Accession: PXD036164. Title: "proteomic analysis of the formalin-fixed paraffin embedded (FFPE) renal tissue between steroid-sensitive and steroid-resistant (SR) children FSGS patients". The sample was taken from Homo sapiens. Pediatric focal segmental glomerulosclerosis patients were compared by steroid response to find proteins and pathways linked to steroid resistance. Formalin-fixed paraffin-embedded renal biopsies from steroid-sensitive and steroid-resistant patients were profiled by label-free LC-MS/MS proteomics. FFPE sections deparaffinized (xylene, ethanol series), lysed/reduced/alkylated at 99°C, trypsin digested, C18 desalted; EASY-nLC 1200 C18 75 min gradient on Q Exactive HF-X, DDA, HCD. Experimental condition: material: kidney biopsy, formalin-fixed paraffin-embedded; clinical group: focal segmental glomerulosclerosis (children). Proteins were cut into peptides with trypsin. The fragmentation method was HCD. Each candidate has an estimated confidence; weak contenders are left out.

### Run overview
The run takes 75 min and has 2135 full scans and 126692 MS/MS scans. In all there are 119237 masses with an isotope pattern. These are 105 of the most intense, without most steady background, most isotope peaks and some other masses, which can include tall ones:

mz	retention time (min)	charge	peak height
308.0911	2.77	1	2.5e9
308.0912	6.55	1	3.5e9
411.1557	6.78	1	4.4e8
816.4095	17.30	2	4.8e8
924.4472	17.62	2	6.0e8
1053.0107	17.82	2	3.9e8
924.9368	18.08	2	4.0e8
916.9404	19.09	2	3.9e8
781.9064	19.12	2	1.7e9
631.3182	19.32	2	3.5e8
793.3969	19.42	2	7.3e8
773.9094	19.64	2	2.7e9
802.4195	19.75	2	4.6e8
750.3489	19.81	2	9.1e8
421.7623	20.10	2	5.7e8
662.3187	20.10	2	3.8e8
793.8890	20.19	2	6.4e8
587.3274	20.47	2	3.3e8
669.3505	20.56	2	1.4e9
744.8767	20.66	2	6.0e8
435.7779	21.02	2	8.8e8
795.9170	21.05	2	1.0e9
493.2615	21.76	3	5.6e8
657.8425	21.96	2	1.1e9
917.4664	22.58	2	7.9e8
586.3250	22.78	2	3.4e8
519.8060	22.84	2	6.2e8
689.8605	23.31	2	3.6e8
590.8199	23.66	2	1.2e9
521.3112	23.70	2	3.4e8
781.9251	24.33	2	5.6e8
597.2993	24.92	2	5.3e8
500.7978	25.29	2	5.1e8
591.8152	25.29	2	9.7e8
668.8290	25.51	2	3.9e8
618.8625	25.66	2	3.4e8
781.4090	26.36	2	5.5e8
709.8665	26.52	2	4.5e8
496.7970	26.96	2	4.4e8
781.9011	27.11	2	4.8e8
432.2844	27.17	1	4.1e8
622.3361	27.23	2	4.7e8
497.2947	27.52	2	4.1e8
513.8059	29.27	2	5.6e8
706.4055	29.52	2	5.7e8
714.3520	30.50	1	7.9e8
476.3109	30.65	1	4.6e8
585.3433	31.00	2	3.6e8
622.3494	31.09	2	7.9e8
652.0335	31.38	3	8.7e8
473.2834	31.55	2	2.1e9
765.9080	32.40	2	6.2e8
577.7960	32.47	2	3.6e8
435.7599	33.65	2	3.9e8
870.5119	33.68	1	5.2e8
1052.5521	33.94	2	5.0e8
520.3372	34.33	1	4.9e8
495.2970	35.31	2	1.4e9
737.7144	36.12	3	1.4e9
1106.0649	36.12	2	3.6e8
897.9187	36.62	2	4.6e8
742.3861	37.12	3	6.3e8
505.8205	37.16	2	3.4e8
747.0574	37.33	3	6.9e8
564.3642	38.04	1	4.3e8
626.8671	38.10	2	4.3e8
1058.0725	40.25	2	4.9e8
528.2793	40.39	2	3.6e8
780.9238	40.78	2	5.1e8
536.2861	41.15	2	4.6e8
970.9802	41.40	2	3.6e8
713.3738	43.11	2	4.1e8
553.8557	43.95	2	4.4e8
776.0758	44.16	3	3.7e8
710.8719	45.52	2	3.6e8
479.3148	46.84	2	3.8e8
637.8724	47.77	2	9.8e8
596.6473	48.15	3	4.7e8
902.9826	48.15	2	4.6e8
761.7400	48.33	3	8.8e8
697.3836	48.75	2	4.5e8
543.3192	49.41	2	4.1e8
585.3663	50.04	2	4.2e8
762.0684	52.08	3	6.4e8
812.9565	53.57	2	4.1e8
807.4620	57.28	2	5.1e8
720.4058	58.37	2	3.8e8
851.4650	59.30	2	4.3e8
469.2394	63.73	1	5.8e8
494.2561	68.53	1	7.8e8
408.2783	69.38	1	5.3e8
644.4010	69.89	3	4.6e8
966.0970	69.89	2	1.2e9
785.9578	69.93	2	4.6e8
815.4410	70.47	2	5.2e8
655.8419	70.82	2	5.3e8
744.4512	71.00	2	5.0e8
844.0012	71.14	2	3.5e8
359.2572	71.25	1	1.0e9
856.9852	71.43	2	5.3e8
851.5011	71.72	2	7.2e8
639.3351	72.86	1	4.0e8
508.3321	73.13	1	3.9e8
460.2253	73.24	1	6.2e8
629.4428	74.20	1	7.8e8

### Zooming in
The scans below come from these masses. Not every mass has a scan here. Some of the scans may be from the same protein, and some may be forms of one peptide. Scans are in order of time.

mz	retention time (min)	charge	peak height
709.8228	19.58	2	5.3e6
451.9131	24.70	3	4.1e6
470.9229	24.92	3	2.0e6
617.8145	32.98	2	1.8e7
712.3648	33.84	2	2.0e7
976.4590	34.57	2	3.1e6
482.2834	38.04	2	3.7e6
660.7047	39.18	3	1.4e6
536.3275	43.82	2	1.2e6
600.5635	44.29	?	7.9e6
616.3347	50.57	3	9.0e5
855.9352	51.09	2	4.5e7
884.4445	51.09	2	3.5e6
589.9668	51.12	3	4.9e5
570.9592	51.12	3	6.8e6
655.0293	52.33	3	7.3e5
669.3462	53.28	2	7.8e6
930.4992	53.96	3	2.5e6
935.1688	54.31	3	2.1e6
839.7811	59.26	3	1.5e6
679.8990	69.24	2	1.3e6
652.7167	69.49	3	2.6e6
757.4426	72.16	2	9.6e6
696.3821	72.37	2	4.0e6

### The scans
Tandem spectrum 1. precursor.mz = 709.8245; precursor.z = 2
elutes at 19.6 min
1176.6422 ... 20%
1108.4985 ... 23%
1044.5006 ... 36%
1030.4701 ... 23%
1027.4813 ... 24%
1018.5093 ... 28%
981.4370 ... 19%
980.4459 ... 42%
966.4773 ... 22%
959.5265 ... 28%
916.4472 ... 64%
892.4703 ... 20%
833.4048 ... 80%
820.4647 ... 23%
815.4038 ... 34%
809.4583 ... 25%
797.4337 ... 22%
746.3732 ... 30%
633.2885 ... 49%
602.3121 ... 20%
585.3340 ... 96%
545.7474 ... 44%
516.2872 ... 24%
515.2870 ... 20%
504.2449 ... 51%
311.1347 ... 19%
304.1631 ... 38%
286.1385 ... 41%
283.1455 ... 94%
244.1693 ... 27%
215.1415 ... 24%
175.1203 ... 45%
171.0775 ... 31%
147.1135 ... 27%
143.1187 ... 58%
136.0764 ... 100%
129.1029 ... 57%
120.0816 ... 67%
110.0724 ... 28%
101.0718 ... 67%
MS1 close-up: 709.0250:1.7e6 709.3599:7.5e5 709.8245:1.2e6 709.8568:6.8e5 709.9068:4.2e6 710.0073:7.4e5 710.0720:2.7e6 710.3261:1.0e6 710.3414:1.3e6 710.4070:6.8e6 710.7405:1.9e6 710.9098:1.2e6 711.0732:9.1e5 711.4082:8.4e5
Potential peptides:
- YFQM[+15.9949]SLEAEER [0.99]
Protein: Laminin subunit beta-1 (LAMB1, P07942)
Fragment ions: 136.0764 imm(Y) | 283.1455 a2 | 833.4048 y7 | 120.0816 imm(F) | 101.0718 imm(Q) | 916.4472 y8-64 | 504.2449 y4 | 633.2885 y5 | 175.1203 y1 | 545.7474 y9-18^2 | 980.4459 y8 | 304.1631 y2 | 1044.5006 y9-64 | 746.3732 y6 | 1108.4985 y9

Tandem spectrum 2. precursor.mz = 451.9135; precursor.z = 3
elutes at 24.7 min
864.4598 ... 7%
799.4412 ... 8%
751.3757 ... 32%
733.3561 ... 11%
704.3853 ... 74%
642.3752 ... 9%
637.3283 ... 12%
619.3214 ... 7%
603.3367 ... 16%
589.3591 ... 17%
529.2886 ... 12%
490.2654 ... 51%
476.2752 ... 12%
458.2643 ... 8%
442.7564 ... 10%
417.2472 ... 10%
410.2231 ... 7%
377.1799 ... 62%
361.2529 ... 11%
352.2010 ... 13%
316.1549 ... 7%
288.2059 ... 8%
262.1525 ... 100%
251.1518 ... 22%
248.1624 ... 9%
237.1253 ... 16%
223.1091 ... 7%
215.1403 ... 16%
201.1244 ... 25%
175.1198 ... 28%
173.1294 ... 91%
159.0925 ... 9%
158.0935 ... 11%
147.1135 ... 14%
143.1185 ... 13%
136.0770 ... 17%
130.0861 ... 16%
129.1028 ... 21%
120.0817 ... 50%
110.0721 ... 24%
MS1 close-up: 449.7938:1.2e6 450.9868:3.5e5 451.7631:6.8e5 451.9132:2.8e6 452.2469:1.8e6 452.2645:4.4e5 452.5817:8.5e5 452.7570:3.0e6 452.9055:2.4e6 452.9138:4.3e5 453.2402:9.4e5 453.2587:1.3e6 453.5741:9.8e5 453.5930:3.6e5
Potential peptides:
- LHTLGDNLLDSR [0.99]
Protein: Laminin subunit beta-1 (LAMB1, P07942)
Fragment ions: 262.1525 y2 | 377.1799 y3 | 490.2654 y4 | 751.3757 b7 | 175.1198 y1 | 110.0721 imm(H) | 251.1518 b2 | 215.1403 internal TL | 237.1253 y4-17^2 | 352.2010 b3 | 637.3283 b6 | 158.0935 y1-17 | 864.4598 b8 | 619.3214 b6-18

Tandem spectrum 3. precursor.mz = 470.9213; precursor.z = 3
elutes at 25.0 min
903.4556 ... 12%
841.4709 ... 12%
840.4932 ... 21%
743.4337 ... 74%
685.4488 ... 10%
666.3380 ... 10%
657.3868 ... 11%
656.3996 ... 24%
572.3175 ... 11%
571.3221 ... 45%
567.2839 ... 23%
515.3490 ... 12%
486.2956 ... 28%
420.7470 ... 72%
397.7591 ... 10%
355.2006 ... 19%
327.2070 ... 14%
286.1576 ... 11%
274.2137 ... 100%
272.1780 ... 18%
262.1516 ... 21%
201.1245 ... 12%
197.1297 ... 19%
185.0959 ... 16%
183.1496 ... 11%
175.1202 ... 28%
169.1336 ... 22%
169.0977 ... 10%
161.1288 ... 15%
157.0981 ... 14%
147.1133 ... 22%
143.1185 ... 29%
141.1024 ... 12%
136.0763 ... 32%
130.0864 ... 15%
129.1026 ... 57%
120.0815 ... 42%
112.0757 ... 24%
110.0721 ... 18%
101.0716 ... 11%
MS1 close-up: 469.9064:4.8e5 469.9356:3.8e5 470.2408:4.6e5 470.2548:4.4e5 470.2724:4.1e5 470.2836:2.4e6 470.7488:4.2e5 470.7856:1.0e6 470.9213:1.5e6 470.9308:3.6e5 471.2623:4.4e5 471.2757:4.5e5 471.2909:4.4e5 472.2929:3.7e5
Potential peptides: none found

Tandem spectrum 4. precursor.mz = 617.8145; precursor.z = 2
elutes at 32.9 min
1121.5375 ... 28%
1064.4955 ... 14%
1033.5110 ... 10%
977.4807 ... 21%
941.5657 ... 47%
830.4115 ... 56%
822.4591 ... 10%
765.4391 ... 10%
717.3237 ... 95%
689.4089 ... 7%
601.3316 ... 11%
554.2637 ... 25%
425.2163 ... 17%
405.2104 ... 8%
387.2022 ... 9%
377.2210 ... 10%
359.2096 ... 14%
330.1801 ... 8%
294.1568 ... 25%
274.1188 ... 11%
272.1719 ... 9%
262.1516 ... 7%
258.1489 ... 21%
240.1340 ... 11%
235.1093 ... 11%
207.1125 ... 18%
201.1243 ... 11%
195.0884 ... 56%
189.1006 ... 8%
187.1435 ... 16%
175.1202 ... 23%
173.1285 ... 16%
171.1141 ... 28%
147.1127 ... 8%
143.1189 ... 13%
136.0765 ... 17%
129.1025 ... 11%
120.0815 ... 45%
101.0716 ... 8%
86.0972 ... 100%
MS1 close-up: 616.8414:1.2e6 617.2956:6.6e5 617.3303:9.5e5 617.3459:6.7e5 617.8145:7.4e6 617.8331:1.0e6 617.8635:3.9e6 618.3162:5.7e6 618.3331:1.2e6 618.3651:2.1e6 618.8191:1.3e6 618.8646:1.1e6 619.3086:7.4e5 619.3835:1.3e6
Potential peptides: no peptide assigned

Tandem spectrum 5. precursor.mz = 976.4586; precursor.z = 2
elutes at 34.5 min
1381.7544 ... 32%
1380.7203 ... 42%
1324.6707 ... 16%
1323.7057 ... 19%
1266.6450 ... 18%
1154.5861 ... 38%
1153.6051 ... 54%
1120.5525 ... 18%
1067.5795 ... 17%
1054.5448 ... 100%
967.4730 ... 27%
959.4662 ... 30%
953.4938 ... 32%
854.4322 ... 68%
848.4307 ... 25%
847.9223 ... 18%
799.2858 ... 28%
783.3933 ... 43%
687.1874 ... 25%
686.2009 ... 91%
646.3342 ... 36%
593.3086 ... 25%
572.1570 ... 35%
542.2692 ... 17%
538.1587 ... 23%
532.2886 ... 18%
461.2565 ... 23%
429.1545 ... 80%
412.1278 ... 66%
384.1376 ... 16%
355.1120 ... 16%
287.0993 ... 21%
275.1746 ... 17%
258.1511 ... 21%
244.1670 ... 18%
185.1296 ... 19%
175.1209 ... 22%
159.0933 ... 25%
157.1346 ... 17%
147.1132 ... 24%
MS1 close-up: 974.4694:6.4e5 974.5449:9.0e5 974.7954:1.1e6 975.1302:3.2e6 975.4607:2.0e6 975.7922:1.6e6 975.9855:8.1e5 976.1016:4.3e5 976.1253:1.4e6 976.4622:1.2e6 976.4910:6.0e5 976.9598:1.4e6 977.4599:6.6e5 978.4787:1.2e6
Potential peptides: unidentified

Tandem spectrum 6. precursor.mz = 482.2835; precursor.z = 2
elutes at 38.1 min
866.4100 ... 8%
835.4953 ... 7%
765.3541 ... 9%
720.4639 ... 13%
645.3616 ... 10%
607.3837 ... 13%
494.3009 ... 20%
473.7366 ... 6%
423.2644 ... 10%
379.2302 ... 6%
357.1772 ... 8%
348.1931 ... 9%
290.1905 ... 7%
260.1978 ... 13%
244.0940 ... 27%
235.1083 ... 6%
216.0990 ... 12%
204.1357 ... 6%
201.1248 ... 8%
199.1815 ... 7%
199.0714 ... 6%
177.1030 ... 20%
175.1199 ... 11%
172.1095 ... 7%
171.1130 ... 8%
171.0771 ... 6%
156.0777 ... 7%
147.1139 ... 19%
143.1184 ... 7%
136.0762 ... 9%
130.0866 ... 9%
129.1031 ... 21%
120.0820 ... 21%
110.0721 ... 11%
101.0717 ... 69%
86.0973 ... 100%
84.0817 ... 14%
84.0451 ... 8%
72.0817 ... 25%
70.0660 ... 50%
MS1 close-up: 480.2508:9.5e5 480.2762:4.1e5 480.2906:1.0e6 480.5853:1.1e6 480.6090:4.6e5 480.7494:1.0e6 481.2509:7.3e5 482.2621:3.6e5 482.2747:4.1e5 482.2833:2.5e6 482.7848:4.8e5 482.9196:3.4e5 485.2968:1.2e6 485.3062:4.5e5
Potential peptides:
- QVELLAYK [0.95]
Protein: Pericentrin (PCNT, O95613)
Fragment ions: 86.0973 imm(L/I) | 101.0717 a1 | 72.0817 imm(V) | 129.1031 y1-18 | 494.3009 y4 | 147.1139 y1 | 84.0817 imm(K-17) | 607.3837 y5 | 136.0762 imm(Y) | 130.0866 y1-17 | 348.1931 internal LAY | 357.1772 b3 | 84.0451 imm(E-18) | 835.4953 y7 | 235.1083 internal AY

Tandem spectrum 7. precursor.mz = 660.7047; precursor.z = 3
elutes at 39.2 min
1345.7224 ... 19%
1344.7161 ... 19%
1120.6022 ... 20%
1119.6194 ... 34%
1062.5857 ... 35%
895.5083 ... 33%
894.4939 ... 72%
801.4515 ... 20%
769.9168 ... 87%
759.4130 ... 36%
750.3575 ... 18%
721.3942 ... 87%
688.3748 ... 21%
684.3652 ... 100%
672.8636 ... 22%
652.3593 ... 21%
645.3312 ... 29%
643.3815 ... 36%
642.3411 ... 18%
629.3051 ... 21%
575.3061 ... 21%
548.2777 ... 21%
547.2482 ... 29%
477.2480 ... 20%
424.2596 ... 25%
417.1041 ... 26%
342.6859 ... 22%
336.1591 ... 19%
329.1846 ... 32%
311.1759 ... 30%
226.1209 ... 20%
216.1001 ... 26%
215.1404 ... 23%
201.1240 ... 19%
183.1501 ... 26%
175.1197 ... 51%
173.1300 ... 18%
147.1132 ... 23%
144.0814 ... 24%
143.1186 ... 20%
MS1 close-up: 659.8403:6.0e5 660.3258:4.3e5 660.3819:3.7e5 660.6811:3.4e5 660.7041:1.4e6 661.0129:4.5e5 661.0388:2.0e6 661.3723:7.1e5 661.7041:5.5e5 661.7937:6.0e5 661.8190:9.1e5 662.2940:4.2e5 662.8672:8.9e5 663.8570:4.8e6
Potential peptides:
- QSILPPPQGPAPIPFQHR [0.99]
Protein: Epidermal growth factor receptor kinase substrate 8-like protein 2 (EPS8L2, Q9H6S3)
Fragment ions: 684.3652 y5 | 721.3942 y13^2 | 769.9168 y14^2 | 894.4939 y7 | 175.1197 y1 | 1062.5857 y9 | 1119.6194 y10 | 329.1846 b3 | 311.1759 b3-18 | 216.1001 b2 | 424.2596 b4-18 | 342.6859 y5^2 | 672.8636 y12^2 | 226.1209 internal PQ | 477.2480 internal PPPQG | 1345.7224 y12 isotope | 1344.7161 y12 | 201.1240 internal SI | 173.1300 internal SI-28

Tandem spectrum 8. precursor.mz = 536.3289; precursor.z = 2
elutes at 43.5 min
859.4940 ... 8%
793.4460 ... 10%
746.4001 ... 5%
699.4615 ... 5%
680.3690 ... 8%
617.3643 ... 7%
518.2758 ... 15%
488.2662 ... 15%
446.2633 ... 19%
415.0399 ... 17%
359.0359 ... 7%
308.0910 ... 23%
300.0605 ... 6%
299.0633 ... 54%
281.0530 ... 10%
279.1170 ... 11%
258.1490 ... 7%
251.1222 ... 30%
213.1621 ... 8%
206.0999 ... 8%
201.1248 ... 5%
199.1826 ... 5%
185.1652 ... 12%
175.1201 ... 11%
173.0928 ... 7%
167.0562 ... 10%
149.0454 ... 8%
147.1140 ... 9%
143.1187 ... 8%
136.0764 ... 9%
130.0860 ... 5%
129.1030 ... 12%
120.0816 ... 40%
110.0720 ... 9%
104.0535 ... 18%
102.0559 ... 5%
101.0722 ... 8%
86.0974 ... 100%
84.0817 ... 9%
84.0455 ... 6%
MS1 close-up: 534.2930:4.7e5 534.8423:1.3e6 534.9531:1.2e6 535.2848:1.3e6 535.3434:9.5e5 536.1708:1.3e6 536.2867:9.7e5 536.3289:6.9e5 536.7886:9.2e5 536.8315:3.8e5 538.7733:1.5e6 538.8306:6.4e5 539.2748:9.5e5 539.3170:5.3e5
Potential peptides:
- LVLELESLR [0.98]
Protein: Pericentrin (PCNT, O95613)
Fragment ions: 86.0974 imm(L/I) | 185.1652 a2 | 175.1201 y1 | 859.4940 y7 | 213.1621 b2 | 617.3643 y5 | 84.0455 imm(E-18) | 746.4001 y6 | 102.0559 imm(E)

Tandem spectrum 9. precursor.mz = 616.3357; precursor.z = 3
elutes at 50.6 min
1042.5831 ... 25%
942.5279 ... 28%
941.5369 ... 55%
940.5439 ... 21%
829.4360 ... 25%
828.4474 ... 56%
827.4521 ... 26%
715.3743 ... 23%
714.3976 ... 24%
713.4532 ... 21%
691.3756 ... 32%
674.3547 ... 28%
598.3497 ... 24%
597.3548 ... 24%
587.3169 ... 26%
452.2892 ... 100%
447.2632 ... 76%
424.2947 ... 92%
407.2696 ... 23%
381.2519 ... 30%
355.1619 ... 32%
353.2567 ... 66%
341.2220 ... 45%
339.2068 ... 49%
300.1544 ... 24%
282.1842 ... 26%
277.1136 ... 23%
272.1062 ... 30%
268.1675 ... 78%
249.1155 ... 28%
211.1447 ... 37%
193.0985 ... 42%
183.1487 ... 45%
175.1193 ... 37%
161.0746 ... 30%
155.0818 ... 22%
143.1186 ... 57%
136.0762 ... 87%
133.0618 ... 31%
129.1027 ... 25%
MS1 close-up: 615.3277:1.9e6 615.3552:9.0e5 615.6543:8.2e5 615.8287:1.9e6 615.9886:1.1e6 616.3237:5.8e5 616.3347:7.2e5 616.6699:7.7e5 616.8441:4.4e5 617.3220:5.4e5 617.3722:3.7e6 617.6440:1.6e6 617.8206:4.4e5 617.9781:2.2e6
Potential peptides: no reliable match

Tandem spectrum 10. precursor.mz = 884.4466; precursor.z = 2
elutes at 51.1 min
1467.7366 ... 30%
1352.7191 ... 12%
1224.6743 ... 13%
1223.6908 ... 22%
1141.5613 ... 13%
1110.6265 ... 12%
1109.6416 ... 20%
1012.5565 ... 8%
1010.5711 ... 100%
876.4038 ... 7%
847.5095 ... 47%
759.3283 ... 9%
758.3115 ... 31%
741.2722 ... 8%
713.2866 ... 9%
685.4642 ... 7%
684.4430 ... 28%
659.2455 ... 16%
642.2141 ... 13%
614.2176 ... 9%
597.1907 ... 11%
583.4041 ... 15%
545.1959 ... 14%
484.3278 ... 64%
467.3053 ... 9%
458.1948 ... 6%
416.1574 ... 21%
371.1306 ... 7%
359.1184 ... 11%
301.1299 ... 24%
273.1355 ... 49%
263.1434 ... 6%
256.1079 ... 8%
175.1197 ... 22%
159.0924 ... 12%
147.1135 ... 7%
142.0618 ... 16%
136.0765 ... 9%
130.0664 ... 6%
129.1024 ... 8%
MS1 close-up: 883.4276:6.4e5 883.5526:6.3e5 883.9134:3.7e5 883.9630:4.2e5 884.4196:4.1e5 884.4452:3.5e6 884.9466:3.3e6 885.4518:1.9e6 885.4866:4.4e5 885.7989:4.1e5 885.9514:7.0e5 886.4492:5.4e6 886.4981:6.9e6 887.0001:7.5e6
Potential peptides:
- [+57.0215]-GWDENVYYTVPLVR [0.70]
Protein: Protein NipSnap homolog 1 (NIPSNAP1, Q9BPW8), if the peptide is right
Fragment ions: 1010.5711 y8 | 484.3278 y4 | 273.1355 a2 | 847.5095 y7 | 758.3115 b6 | 1467.7366 y12 | 684.4430 y6 | 301.1299 b2 | 1223.6908 y10 | 175.1197 y1 | 416.1574 b3 | 1109.6416 y9 | 659.2455 b5 | 583.4041 y5 | 545.1959 b4 | 642.2141 b5-17 | 159.0924 imm(W) | 1352.7191 y11 | 359.1184 internal DEN | 467.3053 y4-17 | 136.0765 imm(Y)

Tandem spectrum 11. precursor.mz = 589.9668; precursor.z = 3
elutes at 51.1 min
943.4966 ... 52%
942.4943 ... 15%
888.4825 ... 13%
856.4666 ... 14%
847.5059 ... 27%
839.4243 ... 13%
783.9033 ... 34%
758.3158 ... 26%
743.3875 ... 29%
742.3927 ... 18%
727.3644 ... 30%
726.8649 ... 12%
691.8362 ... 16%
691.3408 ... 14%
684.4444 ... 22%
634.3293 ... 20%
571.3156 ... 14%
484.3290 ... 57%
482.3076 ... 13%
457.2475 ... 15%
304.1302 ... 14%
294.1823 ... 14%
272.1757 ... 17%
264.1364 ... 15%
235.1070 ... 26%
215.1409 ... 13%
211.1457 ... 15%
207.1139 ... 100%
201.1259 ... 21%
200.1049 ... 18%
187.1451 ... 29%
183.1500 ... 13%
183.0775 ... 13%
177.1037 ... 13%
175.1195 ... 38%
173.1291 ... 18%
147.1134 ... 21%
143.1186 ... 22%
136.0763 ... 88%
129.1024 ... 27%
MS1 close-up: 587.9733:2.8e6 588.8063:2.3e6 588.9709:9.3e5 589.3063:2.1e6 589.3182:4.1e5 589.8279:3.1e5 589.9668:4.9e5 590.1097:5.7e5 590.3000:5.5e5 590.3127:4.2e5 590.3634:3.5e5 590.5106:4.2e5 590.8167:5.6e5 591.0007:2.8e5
Potential peptides:
- [+57.0215]-GWDENVYYTVPLVR [0.35]
Protein: Protein NipSnap homolog 1 (NIPSNAP1, Q9BPW8), if the peptide is right
Fragment ions: 136.0763 imm(Y) | 484.3290 y4 | 175.1195 y1 | 847.5059 y7 | 758.3158 b6 | 684.4444 y6

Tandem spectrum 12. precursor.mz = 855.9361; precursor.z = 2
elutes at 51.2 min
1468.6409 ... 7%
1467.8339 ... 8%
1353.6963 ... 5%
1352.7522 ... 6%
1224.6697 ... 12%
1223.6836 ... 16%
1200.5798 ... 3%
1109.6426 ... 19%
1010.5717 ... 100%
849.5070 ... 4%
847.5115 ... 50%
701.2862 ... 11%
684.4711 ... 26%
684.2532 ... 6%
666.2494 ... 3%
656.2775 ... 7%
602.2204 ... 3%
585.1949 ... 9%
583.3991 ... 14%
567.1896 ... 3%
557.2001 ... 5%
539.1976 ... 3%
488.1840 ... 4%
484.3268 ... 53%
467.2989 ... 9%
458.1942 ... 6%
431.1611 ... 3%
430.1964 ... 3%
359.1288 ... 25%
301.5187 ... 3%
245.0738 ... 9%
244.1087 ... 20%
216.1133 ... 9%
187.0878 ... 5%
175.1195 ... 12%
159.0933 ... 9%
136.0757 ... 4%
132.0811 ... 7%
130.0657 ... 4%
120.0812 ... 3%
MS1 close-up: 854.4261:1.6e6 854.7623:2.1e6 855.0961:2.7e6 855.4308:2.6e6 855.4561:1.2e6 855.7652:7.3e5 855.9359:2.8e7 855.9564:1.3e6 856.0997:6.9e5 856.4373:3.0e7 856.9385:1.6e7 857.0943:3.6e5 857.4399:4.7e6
Potential peptides:
- GWDENVYYTVPLVR [0.99]
Protein: Protein NipSnap homolog 1 (NIPSNAP1, Q9BPW8)
Fragment ions: 1010.5717 y8 | 484.3268 y4 | 847.5115 y7 | 359.1288 b3 | 244.1087 b2 | 1109.6426 y9 | 1223.6836 y10 | 583.3991 y5 | 175.1195 y1 | 701.2862 b6 | 216.1133 a2 | 585.1949 b5-17 | 159.0933 imm(W) | 467.2989 y4-17 | 684.2532 b6-17 | 488.1840 b4 | 136.0757 imm(Y) | 602.2204 b5 | 431.1611 internal WDE

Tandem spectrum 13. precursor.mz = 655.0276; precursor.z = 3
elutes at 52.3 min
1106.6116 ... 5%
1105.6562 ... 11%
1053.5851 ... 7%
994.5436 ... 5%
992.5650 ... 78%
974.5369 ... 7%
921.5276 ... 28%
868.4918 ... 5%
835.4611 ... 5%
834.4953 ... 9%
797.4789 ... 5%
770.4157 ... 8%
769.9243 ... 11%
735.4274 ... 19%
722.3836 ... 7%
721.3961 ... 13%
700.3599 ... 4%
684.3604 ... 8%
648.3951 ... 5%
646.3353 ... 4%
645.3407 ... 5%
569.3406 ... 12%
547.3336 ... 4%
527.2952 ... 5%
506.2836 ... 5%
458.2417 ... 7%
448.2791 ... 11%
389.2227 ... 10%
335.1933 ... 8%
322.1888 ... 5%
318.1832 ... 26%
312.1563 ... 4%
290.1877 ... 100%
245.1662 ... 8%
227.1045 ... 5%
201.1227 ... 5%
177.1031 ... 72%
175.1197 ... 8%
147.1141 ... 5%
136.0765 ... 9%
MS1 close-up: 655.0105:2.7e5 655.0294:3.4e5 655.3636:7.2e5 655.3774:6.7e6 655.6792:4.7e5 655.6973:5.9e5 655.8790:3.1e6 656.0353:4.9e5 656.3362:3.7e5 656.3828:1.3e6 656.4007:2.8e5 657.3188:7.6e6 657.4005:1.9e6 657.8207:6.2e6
Compared with scan 7, this peptide measures about 17.03 Da lighter. Recurring here: scan 7's y1, y5, y13^2 and y14^2. Shifted by that mass: that scan's b3 to 312.1563.
Potential peptides:
- [-17.0265]-QSILPPPQGPAPIPFQHR [0.90]
Protein: Epidermal growth factor receptor kinase substrate 8-like protein 2 (EPS8L2, Q9H6S3)
Fragment ions: 721.3961 y13^2 | 769.9243 y14^2 | 684.3604 y5 | 175.1197 y1 | 312.1563 b3

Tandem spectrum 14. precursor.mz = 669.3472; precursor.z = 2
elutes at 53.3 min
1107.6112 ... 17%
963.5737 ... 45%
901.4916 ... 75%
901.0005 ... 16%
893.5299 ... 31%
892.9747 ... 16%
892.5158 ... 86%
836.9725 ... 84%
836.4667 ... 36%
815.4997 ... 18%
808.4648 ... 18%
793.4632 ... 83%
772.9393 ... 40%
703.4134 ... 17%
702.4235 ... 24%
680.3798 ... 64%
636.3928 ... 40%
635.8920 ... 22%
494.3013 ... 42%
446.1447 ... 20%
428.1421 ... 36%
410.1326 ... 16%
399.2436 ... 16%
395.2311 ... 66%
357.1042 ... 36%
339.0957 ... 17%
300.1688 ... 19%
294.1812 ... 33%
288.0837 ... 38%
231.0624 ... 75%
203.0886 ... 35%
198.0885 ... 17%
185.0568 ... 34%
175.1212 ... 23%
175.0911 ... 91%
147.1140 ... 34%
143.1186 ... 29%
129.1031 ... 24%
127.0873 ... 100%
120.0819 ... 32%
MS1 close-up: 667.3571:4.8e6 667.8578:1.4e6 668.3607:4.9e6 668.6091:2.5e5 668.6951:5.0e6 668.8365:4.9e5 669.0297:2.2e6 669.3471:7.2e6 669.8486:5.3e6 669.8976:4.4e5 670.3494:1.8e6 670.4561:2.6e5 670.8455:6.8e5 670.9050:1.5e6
Potential peptides:
- DDGSAVIWVTFK [0.99]
Protein: Coactosin-like protein (COTL1, Q14019)
Fragment ions: 892.5158 y7 | 793.4632 y6 | 231.0624 b2 | 395.2311 y3 | 680.3798 y5 | 963.5737 y8 | 494.3013 y4 | 288.0837 b3 | 428.1421 b5-18 | 357.1042 b4-18 | 147.1140 y1 | 294.1812 y2 | 120.0819 imm(F) | 129.1031 y1-18 | 446.1447 b5 | 1107.6112 y10 | 399.2436 internal VIW

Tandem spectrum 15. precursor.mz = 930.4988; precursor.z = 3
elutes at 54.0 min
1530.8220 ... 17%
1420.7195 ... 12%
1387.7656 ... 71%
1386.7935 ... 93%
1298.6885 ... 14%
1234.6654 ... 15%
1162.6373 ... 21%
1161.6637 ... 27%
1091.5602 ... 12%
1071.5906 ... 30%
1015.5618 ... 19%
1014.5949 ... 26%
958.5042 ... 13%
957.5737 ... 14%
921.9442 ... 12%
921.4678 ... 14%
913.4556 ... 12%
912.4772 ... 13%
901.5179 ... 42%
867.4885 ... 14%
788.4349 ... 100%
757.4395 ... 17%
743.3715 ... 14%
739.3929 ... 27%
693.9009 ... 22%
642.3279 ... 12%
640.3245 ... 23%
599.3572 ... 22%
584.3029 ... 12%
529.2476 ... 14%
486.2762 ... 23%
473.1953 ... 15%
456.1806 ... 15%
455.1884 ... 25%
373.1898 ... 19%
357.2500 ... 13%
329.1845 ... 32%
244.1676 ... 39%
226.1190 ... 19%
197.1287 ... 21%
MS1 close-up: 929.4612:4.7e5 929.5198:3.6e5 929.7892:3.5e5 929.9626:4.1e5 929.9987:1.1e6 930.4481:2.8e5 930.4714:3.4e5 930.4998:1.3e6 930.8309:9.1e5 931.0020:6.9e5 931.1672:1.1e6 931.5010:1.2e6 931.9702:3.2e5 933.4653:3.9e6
Potential peptides:
- IQFHNVKPEYLDAYNSLTEAVLPK [0.90]
Protein: Protein NipSnap homolog 1 (NIPSNAP1, Q9BPW8)
Fragment ions: 244.1676 y2 | 1071.5906 y10 | 739.3929 b6 | 640.3245 b5 | 757.4395 y7 | 1234.6654 y11 | 867.4885 b7 | 957.5737 y9 | 357.2500 y3 | 1420.7195 y13 | 913.4556 y16^2

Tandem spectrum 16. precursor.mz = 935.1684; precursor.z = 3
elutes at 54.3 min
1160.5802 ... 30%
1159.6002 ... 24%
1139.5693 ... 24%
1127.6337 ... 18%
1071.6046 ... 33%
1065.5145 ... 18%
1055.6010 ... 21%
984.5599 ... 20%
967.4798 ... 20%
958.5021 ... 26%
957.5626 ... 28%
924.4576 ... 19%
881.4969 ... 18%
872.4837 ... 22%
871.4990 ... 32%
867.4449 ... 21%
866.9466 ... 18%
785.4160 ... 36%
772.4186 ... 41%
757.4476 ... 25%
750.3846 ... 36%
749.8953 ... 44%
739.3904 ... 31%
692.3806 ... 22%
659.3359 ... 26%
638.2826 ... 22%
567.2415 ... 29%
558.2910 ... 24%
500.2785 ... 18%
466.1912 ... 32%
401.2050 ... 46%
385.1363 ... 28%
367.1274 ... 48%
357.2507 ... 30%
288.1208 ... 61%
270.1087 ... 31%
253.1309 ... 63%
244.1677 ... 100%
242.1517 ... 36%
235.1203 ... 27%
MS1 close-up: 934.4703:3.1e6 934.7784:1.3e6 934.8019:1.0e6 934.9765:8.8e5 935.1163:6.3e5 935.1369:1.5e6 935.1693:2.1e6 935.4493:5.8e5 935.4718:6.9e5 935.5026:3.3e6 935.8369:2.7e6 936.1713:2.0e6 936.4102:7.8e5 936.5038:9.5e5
Against scan 15, this peptide measures about 14.01 Da heavier. Recurring here: that scan's b6, y2, y3, y7, y9 and y10. Shifted by that mass: scan 15's b7 to 881.4969.
Potential peptides:
- IQFHNVK[+14.0157]PEYLDAYNSLTEAVLPK [0.85]
Protein: Protein NipSnap homolog 1 (NIPSNAP1, Q9BPW8)
Fragment ions: 244.1677 y2 | 401.2050 internal TEAV | 749.8953 b12^2 | 785.4160 b13^2 | 242.1517 b2 | 1071.6046 y10 | 739.3904 b6 | 357.2507 y3 | 957.5626 y9 | 757.4476 y7 | 692.3806 b11^2 | 867.4449 b14^2 isotope | 967.4798 b16^2 | 881.4969 b7 | 866.9466 b14^2

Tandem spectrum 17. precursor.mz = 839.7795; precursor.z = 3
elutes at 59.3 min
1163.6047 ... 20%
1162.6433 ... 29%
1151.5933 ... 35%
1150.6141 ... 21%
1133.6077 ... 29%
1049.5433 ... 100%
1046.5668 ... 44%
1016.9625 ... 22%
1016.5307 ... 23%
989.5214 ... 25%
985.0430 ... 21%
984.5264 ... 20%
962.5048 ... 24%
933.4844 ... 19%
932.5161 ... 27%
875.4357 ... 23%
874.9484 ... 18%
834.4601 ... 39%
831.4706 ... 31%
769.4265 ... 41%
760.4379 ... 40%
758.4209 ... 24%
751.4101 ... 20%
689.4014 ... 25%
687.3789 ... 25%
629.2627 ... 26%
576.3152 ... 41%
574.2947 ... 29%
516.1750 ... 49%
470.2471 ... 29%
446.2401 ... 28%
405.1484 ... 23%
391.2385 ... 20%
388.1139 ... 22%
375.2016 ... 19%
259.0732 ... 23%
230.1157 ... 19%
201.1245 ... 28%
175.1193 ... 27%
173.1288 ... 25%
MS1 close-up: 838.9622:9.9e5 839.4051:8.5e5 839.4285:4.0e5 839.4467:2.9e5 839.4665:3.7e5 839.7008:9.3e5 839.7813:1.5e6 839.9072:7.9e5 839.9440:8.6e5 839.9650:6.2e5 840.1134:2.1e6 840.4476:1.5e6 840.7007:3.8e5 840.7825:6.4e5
Potential peptides:
- GPSVFPLAPSSK[+27.9949]STSGGTAALGC[+57.0215]LVK [0.40]
Protein: Immunoglobulin gamma-1 heavy chain (P0DOX5) (or a close relative), if the peptide is right
Fragment ions: 1046.5668 y11 | 576.3152 y5 | 769.4265 b8 | 760.4379 y7 | 831.4706 y8 | 470.2471 b5-18 | 1133.6077 y12 | 932.5161 y9 | 689.4014 y6 | 962.5048 b21-18^2 | 751.4101 b8-18 | 230.1157 internal GTA | 874.9484 y18^2

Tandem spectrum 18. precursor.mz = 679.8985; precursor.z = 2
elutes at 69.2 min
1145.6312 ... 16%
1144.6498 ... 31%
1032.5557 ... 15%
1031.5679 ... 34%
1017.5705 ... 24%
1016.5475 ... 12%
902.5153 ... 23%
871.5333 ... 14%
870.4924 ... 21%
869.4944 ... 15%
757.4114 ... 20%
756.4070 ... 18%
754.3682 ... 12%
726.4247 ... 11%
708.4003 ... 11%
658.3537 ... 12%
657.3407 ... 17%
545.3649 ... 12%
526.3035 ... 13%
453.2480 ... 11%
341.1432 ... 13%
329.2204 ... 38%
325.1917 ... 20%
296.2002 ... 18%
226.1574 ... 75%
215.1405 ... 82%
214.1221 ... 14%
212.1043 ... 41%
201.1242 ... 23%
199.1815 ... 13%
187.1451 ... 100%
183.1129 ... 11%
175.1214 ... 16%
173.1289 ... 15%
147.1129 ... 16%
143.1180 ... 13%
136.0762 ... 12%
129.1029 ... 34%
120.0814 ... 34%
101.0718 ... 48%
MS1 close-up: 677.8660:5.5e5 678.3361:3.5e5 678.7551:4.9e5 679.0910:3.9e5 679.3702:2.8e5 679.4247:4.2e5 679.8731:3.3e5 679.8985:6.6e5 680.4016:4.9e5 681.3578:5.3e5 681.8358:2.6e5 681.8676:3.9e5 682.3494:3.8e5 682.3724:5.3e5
Potential peptides:
- TLIEDEIATILK [0.90]
Protein: Serine/threonine-protein kinase 3 (STK3, Q13188)
Fragment ions: 187.1451 a2 | 215.1405 b2 | 129.1029 y1-18 | 1031.5679 y9 | 1144.6498 y10 | 902.5153 y8 | 147.1129 y1 | 545.3649 y5
Probable co-eluting peptide: DPQFLVTFFSR/2 at m/z 678.86, with 341.1432 b3 | 657.3407 y5 | 756.4070 y6 | 869.4944 y7

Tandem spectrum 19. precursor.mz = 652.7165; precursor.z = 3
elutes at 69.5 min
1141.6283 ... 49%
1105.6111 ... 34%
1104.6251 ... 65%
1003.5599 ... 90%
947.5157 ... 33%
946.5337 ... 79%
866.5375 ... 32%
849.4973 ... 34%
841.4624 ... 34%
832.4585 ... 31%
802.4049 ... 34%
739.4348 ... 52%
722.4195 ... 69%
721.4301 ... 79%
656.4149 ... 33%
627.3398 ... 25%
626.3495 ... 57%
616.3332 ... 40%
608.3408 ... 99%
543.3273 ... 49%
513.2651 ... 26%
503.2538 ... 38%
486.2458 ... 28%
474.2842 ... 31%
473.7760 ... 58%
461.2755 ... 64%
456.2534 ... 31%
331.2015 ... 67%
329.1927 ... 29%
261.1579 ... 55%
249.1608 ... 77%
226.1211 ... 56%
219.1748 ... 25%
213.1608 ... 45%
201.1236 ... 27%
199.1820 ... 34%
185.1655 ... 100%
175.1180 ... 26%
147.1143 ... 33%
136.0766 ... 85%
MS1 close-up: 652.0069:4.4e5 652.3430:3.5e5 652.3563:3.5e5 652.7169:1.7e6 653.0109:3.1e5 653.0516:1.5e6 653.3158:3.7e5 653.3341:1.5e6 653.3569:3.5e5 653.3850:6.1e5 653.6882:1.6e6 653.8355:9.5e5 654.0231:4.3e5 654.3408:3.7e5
Potential peptides:
- IVENLGILTGPQLFSLNK [0.99]
Protein: Epidermal growth factor receptor kinase substrate 8-like protein 2 (EPS8L2, Q9H6S3)
Fragment ions: 185.1655 a2 | 608.3408 y5 | 1003.5599 y9 | 721.4301 y6 | 946.5337 y8 | 722.4195 b7-17 | 1104.6251 y10 | 461.2755 y4 | 473.7760 y8^2 | 626.3495 b6 | 226.1211 internal PQ | 261.1579 y2 | 739.4348 b7 | 213.1608 b2 | 849.4973 y7 | 147.1143 y1 | 832.4585 y7-17 | 456.2534 b4 | 201.1236 internal SL

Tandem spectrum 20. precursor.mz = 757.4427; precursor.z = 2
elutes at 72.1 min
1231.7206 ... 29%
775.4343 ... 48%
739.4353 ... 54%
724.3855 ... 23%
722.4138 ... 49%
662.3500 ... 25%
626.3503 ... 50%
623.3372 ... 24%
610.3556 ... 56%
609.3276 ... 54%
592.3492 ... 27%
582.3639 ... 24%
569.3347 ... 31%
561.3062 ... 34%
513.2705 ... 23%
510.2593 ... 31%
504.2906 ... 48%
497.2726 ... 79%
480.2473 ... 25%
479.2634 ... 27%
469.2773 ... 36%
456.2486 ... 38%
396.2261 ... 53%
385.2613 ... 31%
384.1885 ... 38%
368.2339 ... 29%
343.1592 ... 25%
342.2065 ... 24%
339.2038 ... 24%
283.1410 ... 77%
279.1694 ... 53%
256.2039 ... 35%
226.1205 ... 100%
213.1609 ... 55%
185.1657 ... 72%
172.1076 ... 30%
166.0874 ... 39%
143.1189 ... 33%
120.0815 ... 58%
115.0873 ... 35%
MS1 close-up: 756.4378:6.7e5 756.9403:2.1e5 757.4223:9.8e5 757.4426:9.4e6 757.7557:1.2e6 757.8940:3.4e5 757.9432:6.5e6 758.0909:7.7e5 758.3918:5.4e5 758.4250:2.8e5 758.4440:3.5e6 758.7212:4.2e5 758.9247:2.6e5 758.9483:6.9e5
Relative to scan 19, the neutral mass is about 442.26 Da lighter. The peaks in common include scan 19's b2, b4, b6 and b7. Moved by the same mass: scan 19's y5 to 166.0874 (y1 here), y6 to 279.1694 (y2 here), y9 to 561.3062 (y5 here).
Potential peptides:
- IVENLGILTGPQLF [0.99]
Protein: Epidermal growth factor receptor kinase substrate 8-like protein 2 (EPS8L2, Q9H6S3)
Fragment ions: 226.1205 internal PQ | 283.1410 internal GPQ | 185.1657 a2 | 120.0815 imm(F) | 213.1609 b2 | 609.3276 b6-17 | 739.4353 b7 | 279.1694 y2 | 396.2261 internal GPQL | 626.3503 b6 | 722.4138 b7-17 | 775.4343 y7 | 504.2906 y4 | 166.0874 y1 | 456.2486 b4 | 384.1885 internal TGPQ | 561.3062 y5 | 569.3347 b5 | 662.3500 y6 | 339.2038 internal PQL | 342.2065 b3

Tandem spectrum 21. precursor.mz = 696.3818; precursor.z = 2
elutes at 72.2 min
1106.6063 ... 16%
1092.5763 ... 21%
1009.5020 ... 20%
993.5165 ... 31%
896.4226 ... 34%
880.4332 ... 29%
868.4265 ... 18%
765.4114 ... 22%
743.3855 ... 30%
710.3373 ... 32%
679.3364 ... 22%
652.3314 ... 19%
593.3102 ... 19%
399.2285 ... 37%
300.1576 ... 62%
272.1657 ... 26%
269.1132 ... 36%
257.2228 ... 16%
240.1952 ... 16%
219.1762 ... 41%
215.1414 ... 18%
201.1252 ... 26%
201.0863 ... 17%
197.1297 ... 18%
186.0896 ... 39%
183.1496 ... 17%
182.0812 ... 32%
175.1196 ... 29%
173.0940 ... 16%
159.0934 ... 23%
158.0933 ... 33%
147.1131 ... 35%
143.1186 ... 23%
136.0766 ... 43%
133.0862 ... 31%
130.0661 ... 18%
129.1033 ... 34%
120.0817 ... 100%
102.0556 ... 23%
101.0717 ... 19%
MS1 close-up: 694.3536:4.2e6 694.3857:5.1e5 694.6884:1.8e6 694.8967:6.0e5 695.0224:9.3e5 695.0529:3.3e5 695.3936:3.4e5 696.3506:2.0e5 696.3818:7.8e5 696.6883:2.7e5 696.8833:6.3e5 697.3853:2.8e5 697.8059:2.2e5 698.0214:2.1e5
Potential peptides:
- [+27.9949]-TAVVIDLGEAFTK [0.85]
Protein: Actin-related protein 10 (ACTR10, Q9NZ32)
Fragment ions: 120.0817 imm(F) | 300.1576 b3 | 399.2285 b4 | 147.1131 y1 | 129.1033 y1-18 | 993.5165 y9 | 880.4332 y8 | 272.1657 a3 | 102.0556 a1 | 765.4114 y7 | 1092.5763 y10 | 652.3314 y6 | 201.0863 b2 | 173.0940 a2

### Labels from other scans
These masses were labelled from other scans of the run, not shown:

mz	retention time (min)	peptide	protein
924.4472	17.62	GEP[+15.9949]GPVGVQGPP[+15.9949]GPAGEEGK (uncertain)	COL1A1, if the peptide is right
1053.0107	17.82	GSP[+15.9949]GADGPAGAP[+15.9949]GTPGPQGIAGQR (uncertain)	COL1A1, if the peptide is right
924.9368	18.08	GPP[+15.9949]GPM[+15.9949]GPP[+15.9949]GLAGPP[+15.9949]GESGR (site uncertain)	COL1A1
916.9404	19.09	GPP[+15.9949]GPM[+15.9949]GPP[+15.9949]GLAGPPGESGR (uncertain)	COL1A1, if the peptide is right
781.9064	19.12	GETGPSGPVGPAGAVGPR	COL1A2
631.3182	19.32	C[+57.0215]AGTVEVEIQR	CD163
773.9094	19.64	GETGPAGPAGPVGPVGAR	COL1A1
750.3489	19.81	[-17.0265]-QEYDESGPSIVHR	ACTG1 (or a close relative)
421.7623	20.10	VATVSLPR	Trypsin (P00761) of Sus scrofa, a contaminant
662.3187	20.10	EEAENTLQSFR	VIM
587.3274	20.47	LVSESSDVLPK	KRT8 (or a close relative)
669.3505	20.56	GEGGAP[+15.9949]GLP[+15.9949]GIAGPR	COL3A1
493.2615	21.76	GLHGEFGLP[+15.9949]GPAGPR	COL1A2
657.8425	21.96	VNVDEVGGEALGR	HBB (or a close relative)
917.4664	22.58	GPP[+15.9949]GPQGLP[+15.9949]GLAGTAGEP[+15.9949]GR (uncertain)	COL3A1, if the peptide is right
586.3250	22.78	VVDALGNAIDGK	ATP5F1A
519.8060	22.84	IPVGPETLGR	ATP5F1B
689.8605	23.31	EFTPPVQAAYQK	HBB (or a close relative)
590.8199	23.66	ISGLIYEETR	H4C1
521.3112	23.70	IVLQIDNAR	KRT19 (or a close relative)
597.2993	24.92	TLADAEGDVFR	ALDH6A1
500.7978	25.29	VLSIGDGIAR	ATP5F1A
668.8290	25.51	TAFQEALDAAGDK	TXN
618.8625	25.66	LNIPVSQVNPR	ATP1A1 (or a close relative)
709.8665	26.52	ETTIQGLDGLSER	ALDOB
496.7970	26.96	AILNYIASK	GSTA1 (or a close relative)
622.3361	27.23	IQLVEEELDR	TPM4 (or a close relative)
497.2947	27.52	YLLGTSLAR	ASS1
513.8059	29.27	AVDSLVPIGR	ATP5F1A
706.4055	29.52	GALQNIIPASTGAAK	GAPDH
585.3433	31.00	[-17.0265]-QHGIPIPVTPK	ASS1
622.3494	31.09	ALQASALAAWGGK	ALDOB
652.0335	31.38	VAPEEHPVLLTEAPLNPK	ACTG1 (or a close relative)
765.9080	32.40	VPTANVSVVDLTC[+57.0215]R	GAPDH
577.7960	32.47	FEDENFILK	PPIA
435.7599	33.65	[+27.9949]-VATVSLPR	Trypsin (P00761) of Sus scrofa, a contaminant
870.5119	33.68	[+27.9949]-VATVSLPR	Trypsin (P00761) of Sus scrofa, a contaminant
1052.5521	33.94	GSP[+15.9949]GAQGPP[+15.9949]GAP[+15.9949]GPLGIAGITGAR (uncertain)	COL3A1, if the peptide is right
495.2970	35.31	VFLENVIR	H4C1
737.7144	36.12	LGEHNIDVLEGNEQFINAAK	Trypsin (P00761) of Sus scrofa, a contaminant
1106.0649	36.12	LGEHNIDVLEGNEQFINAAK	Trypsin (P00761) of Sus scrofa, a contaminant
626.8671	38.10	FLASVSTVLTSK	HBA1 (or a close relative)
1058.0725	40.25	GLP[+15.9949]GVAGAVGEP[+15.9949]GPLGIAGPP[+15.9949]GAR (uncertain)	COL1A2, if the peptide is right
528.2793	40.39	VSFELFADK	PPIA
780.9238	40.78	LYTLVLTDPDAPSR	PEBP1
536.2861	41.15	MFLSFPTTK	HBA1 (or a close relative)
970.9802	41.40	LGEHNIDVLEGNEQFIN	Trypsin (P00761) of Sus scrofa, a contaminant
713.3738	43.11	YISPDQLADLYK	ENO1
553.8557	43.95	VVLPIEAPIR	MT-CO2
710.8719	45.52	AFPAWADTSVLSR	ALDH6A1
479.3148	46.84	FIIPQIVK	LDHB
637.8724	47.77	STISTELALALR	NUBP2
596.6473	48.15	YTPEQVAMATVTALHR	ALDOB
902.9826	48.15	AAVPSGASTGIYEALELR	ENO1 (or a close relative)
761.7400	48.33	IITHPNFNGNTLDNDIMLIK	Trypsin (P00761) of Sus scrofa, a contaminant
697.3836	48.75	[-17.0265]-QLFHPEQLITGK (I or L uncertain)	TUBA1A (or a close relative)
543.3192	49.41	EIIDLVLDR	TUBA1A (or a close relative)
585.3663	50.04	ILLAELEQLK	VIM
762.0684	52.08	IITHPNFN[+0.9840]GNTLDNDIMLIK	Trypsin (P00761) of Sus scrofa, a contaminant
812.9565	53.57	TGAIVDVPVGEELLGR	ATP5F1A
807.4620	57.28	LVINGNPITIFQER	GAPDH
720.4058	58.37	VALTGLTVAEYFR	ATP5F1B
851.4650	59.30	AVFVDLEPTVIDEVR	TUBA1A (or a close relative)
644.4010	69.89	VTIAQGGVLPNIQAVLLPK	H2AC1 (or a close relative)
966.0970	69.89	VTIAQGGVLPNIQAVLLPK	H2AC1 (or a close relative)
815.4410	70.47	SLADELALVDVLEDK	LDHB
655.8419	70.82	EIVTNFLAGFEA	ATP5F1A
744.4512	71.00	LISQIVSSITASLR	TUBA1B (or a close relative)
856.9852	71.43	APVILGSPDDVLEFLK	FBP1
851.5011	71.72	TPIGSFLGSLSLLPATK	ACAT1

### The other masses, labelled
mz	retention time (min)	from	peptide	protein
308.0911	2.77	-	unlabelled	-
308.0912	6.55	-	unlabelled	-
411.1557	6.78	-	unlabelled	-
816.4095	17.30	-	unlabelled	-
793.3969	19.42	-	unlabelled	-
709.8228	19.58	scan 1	YFQM[+15.9949]SLEAEER	LAMB1
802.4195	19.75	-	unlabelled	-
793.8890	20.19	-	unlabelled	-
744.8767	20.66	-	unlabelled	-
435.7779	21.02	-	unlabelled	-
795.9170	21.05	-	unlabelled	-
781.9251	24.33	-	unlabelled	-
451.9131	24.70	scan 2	LHTLGDNLLDSR	LAMB1
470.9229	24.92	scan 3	unlabelled	-
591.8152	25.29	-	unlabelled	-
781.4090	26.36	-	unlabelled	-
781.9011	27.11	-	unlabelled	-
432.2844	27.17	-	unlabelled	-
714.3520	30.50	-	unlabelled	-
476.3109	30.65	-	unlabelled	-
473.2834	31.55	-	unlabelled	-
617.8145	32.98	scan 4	unlabelled	-
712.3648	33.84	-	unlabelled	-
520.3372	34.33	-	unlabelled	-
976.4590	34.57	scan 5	unlabelled	-
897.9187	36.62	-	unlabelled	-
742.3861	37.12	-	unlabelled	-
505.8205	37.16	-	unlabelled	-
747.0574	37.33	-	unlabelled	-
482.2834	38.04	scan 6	QVELLAYK	PCNT
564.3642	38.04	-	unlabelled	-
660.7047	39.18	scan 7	QSILPPPQGPAPIPFQHR	EPS8L2
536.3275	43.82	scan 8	LVLELESLR	PCNT
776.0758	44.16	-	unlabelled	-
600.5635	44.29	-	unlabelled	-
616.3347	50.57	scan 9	unlabelled	-
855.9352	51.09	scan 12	GWDENVYYTVPLVR	NIPSNAP1
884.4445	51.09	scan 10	[+57.0215]-GWDENVYYTVPLVR (uncertain)	NIPSNAP1, if the peptide is right
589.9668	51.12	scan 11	[+57.0215]-GWDENVYYTVPLVR (only a guess)	NIPSNAP1, if the peptide is right
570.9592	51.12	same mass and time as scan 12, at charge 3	GWDENVYYTVPLVR	NIPSNAP1
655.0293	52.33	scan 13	[-17.0265]-QSILPPPQGPAPIPFQHR	EPS8L2
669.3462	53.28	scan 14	DDGSAVIWVTFK	COTL1
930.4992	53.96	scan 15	IQFHNVKPEYLDAYNSLTEAVLPK	NIPSNAP1
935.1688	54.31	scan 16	IQFHNVK[+14.0157]PEYLDAYNSLTEAVLPK	NIPSNAP1
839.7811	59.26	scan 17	GPSVFPLAPSSK[+27.9949]STSGGTAALGC[+57.0215]LVK (only a guess)	Immunoglobulin gamma-1 heavy chain (P0DOX5) (or a close relative), if the peptide is right
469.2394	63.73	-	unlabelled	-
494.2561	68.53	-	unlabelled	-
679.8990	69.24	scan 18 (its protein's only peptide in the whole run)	TLIEDEIATILK	STK3 (rests on one peptide)
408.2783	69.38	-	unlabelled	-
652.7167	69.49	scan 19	IVENLGILTGPQLFSLNK	EPS8L2
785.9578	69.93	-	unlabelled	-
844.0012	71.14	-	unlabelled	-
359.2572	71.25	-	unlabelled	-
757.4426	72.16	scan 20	IVENLGILTGPQLF	EPS8L2
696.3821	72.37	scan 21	[+27.9949]-TAVVIDLGEAFTK	ACTR10
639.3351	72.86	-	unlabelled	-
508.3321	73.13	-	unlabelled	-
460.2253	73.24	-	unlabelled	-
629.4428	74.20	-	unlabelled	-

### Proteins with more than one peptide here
- Scans 1 and 2: 2 peptides of Laminin subunit beta-1 (LAMB1, P07942). These scans cover residues 240-251 and 1324-1334 of its 1786 residues.
- Scans 6 and 8: 2 peptides of Pericentrin (PCNT, O95613). These scans cover residues 1361-1369 and 2563-2570 of its 3336 residues.
- Scans 7, 13, 19 and 20: 3 peptides of Epidermal growth factor receptor kinase substrate 8-like protein 2 (EPS8L2, Q9H6S3). These scans cover residues 196-213 and 646-663 of its 715 residues.
- Scans 12, 15 and 16: 2 peptides of Protein NipSnap homolog 1 (NIPSNAP1, Q9BPW8). These scans cover residues 74-97 and 255-268 of its 284 residues. Scans 10 and 11 may belong here too.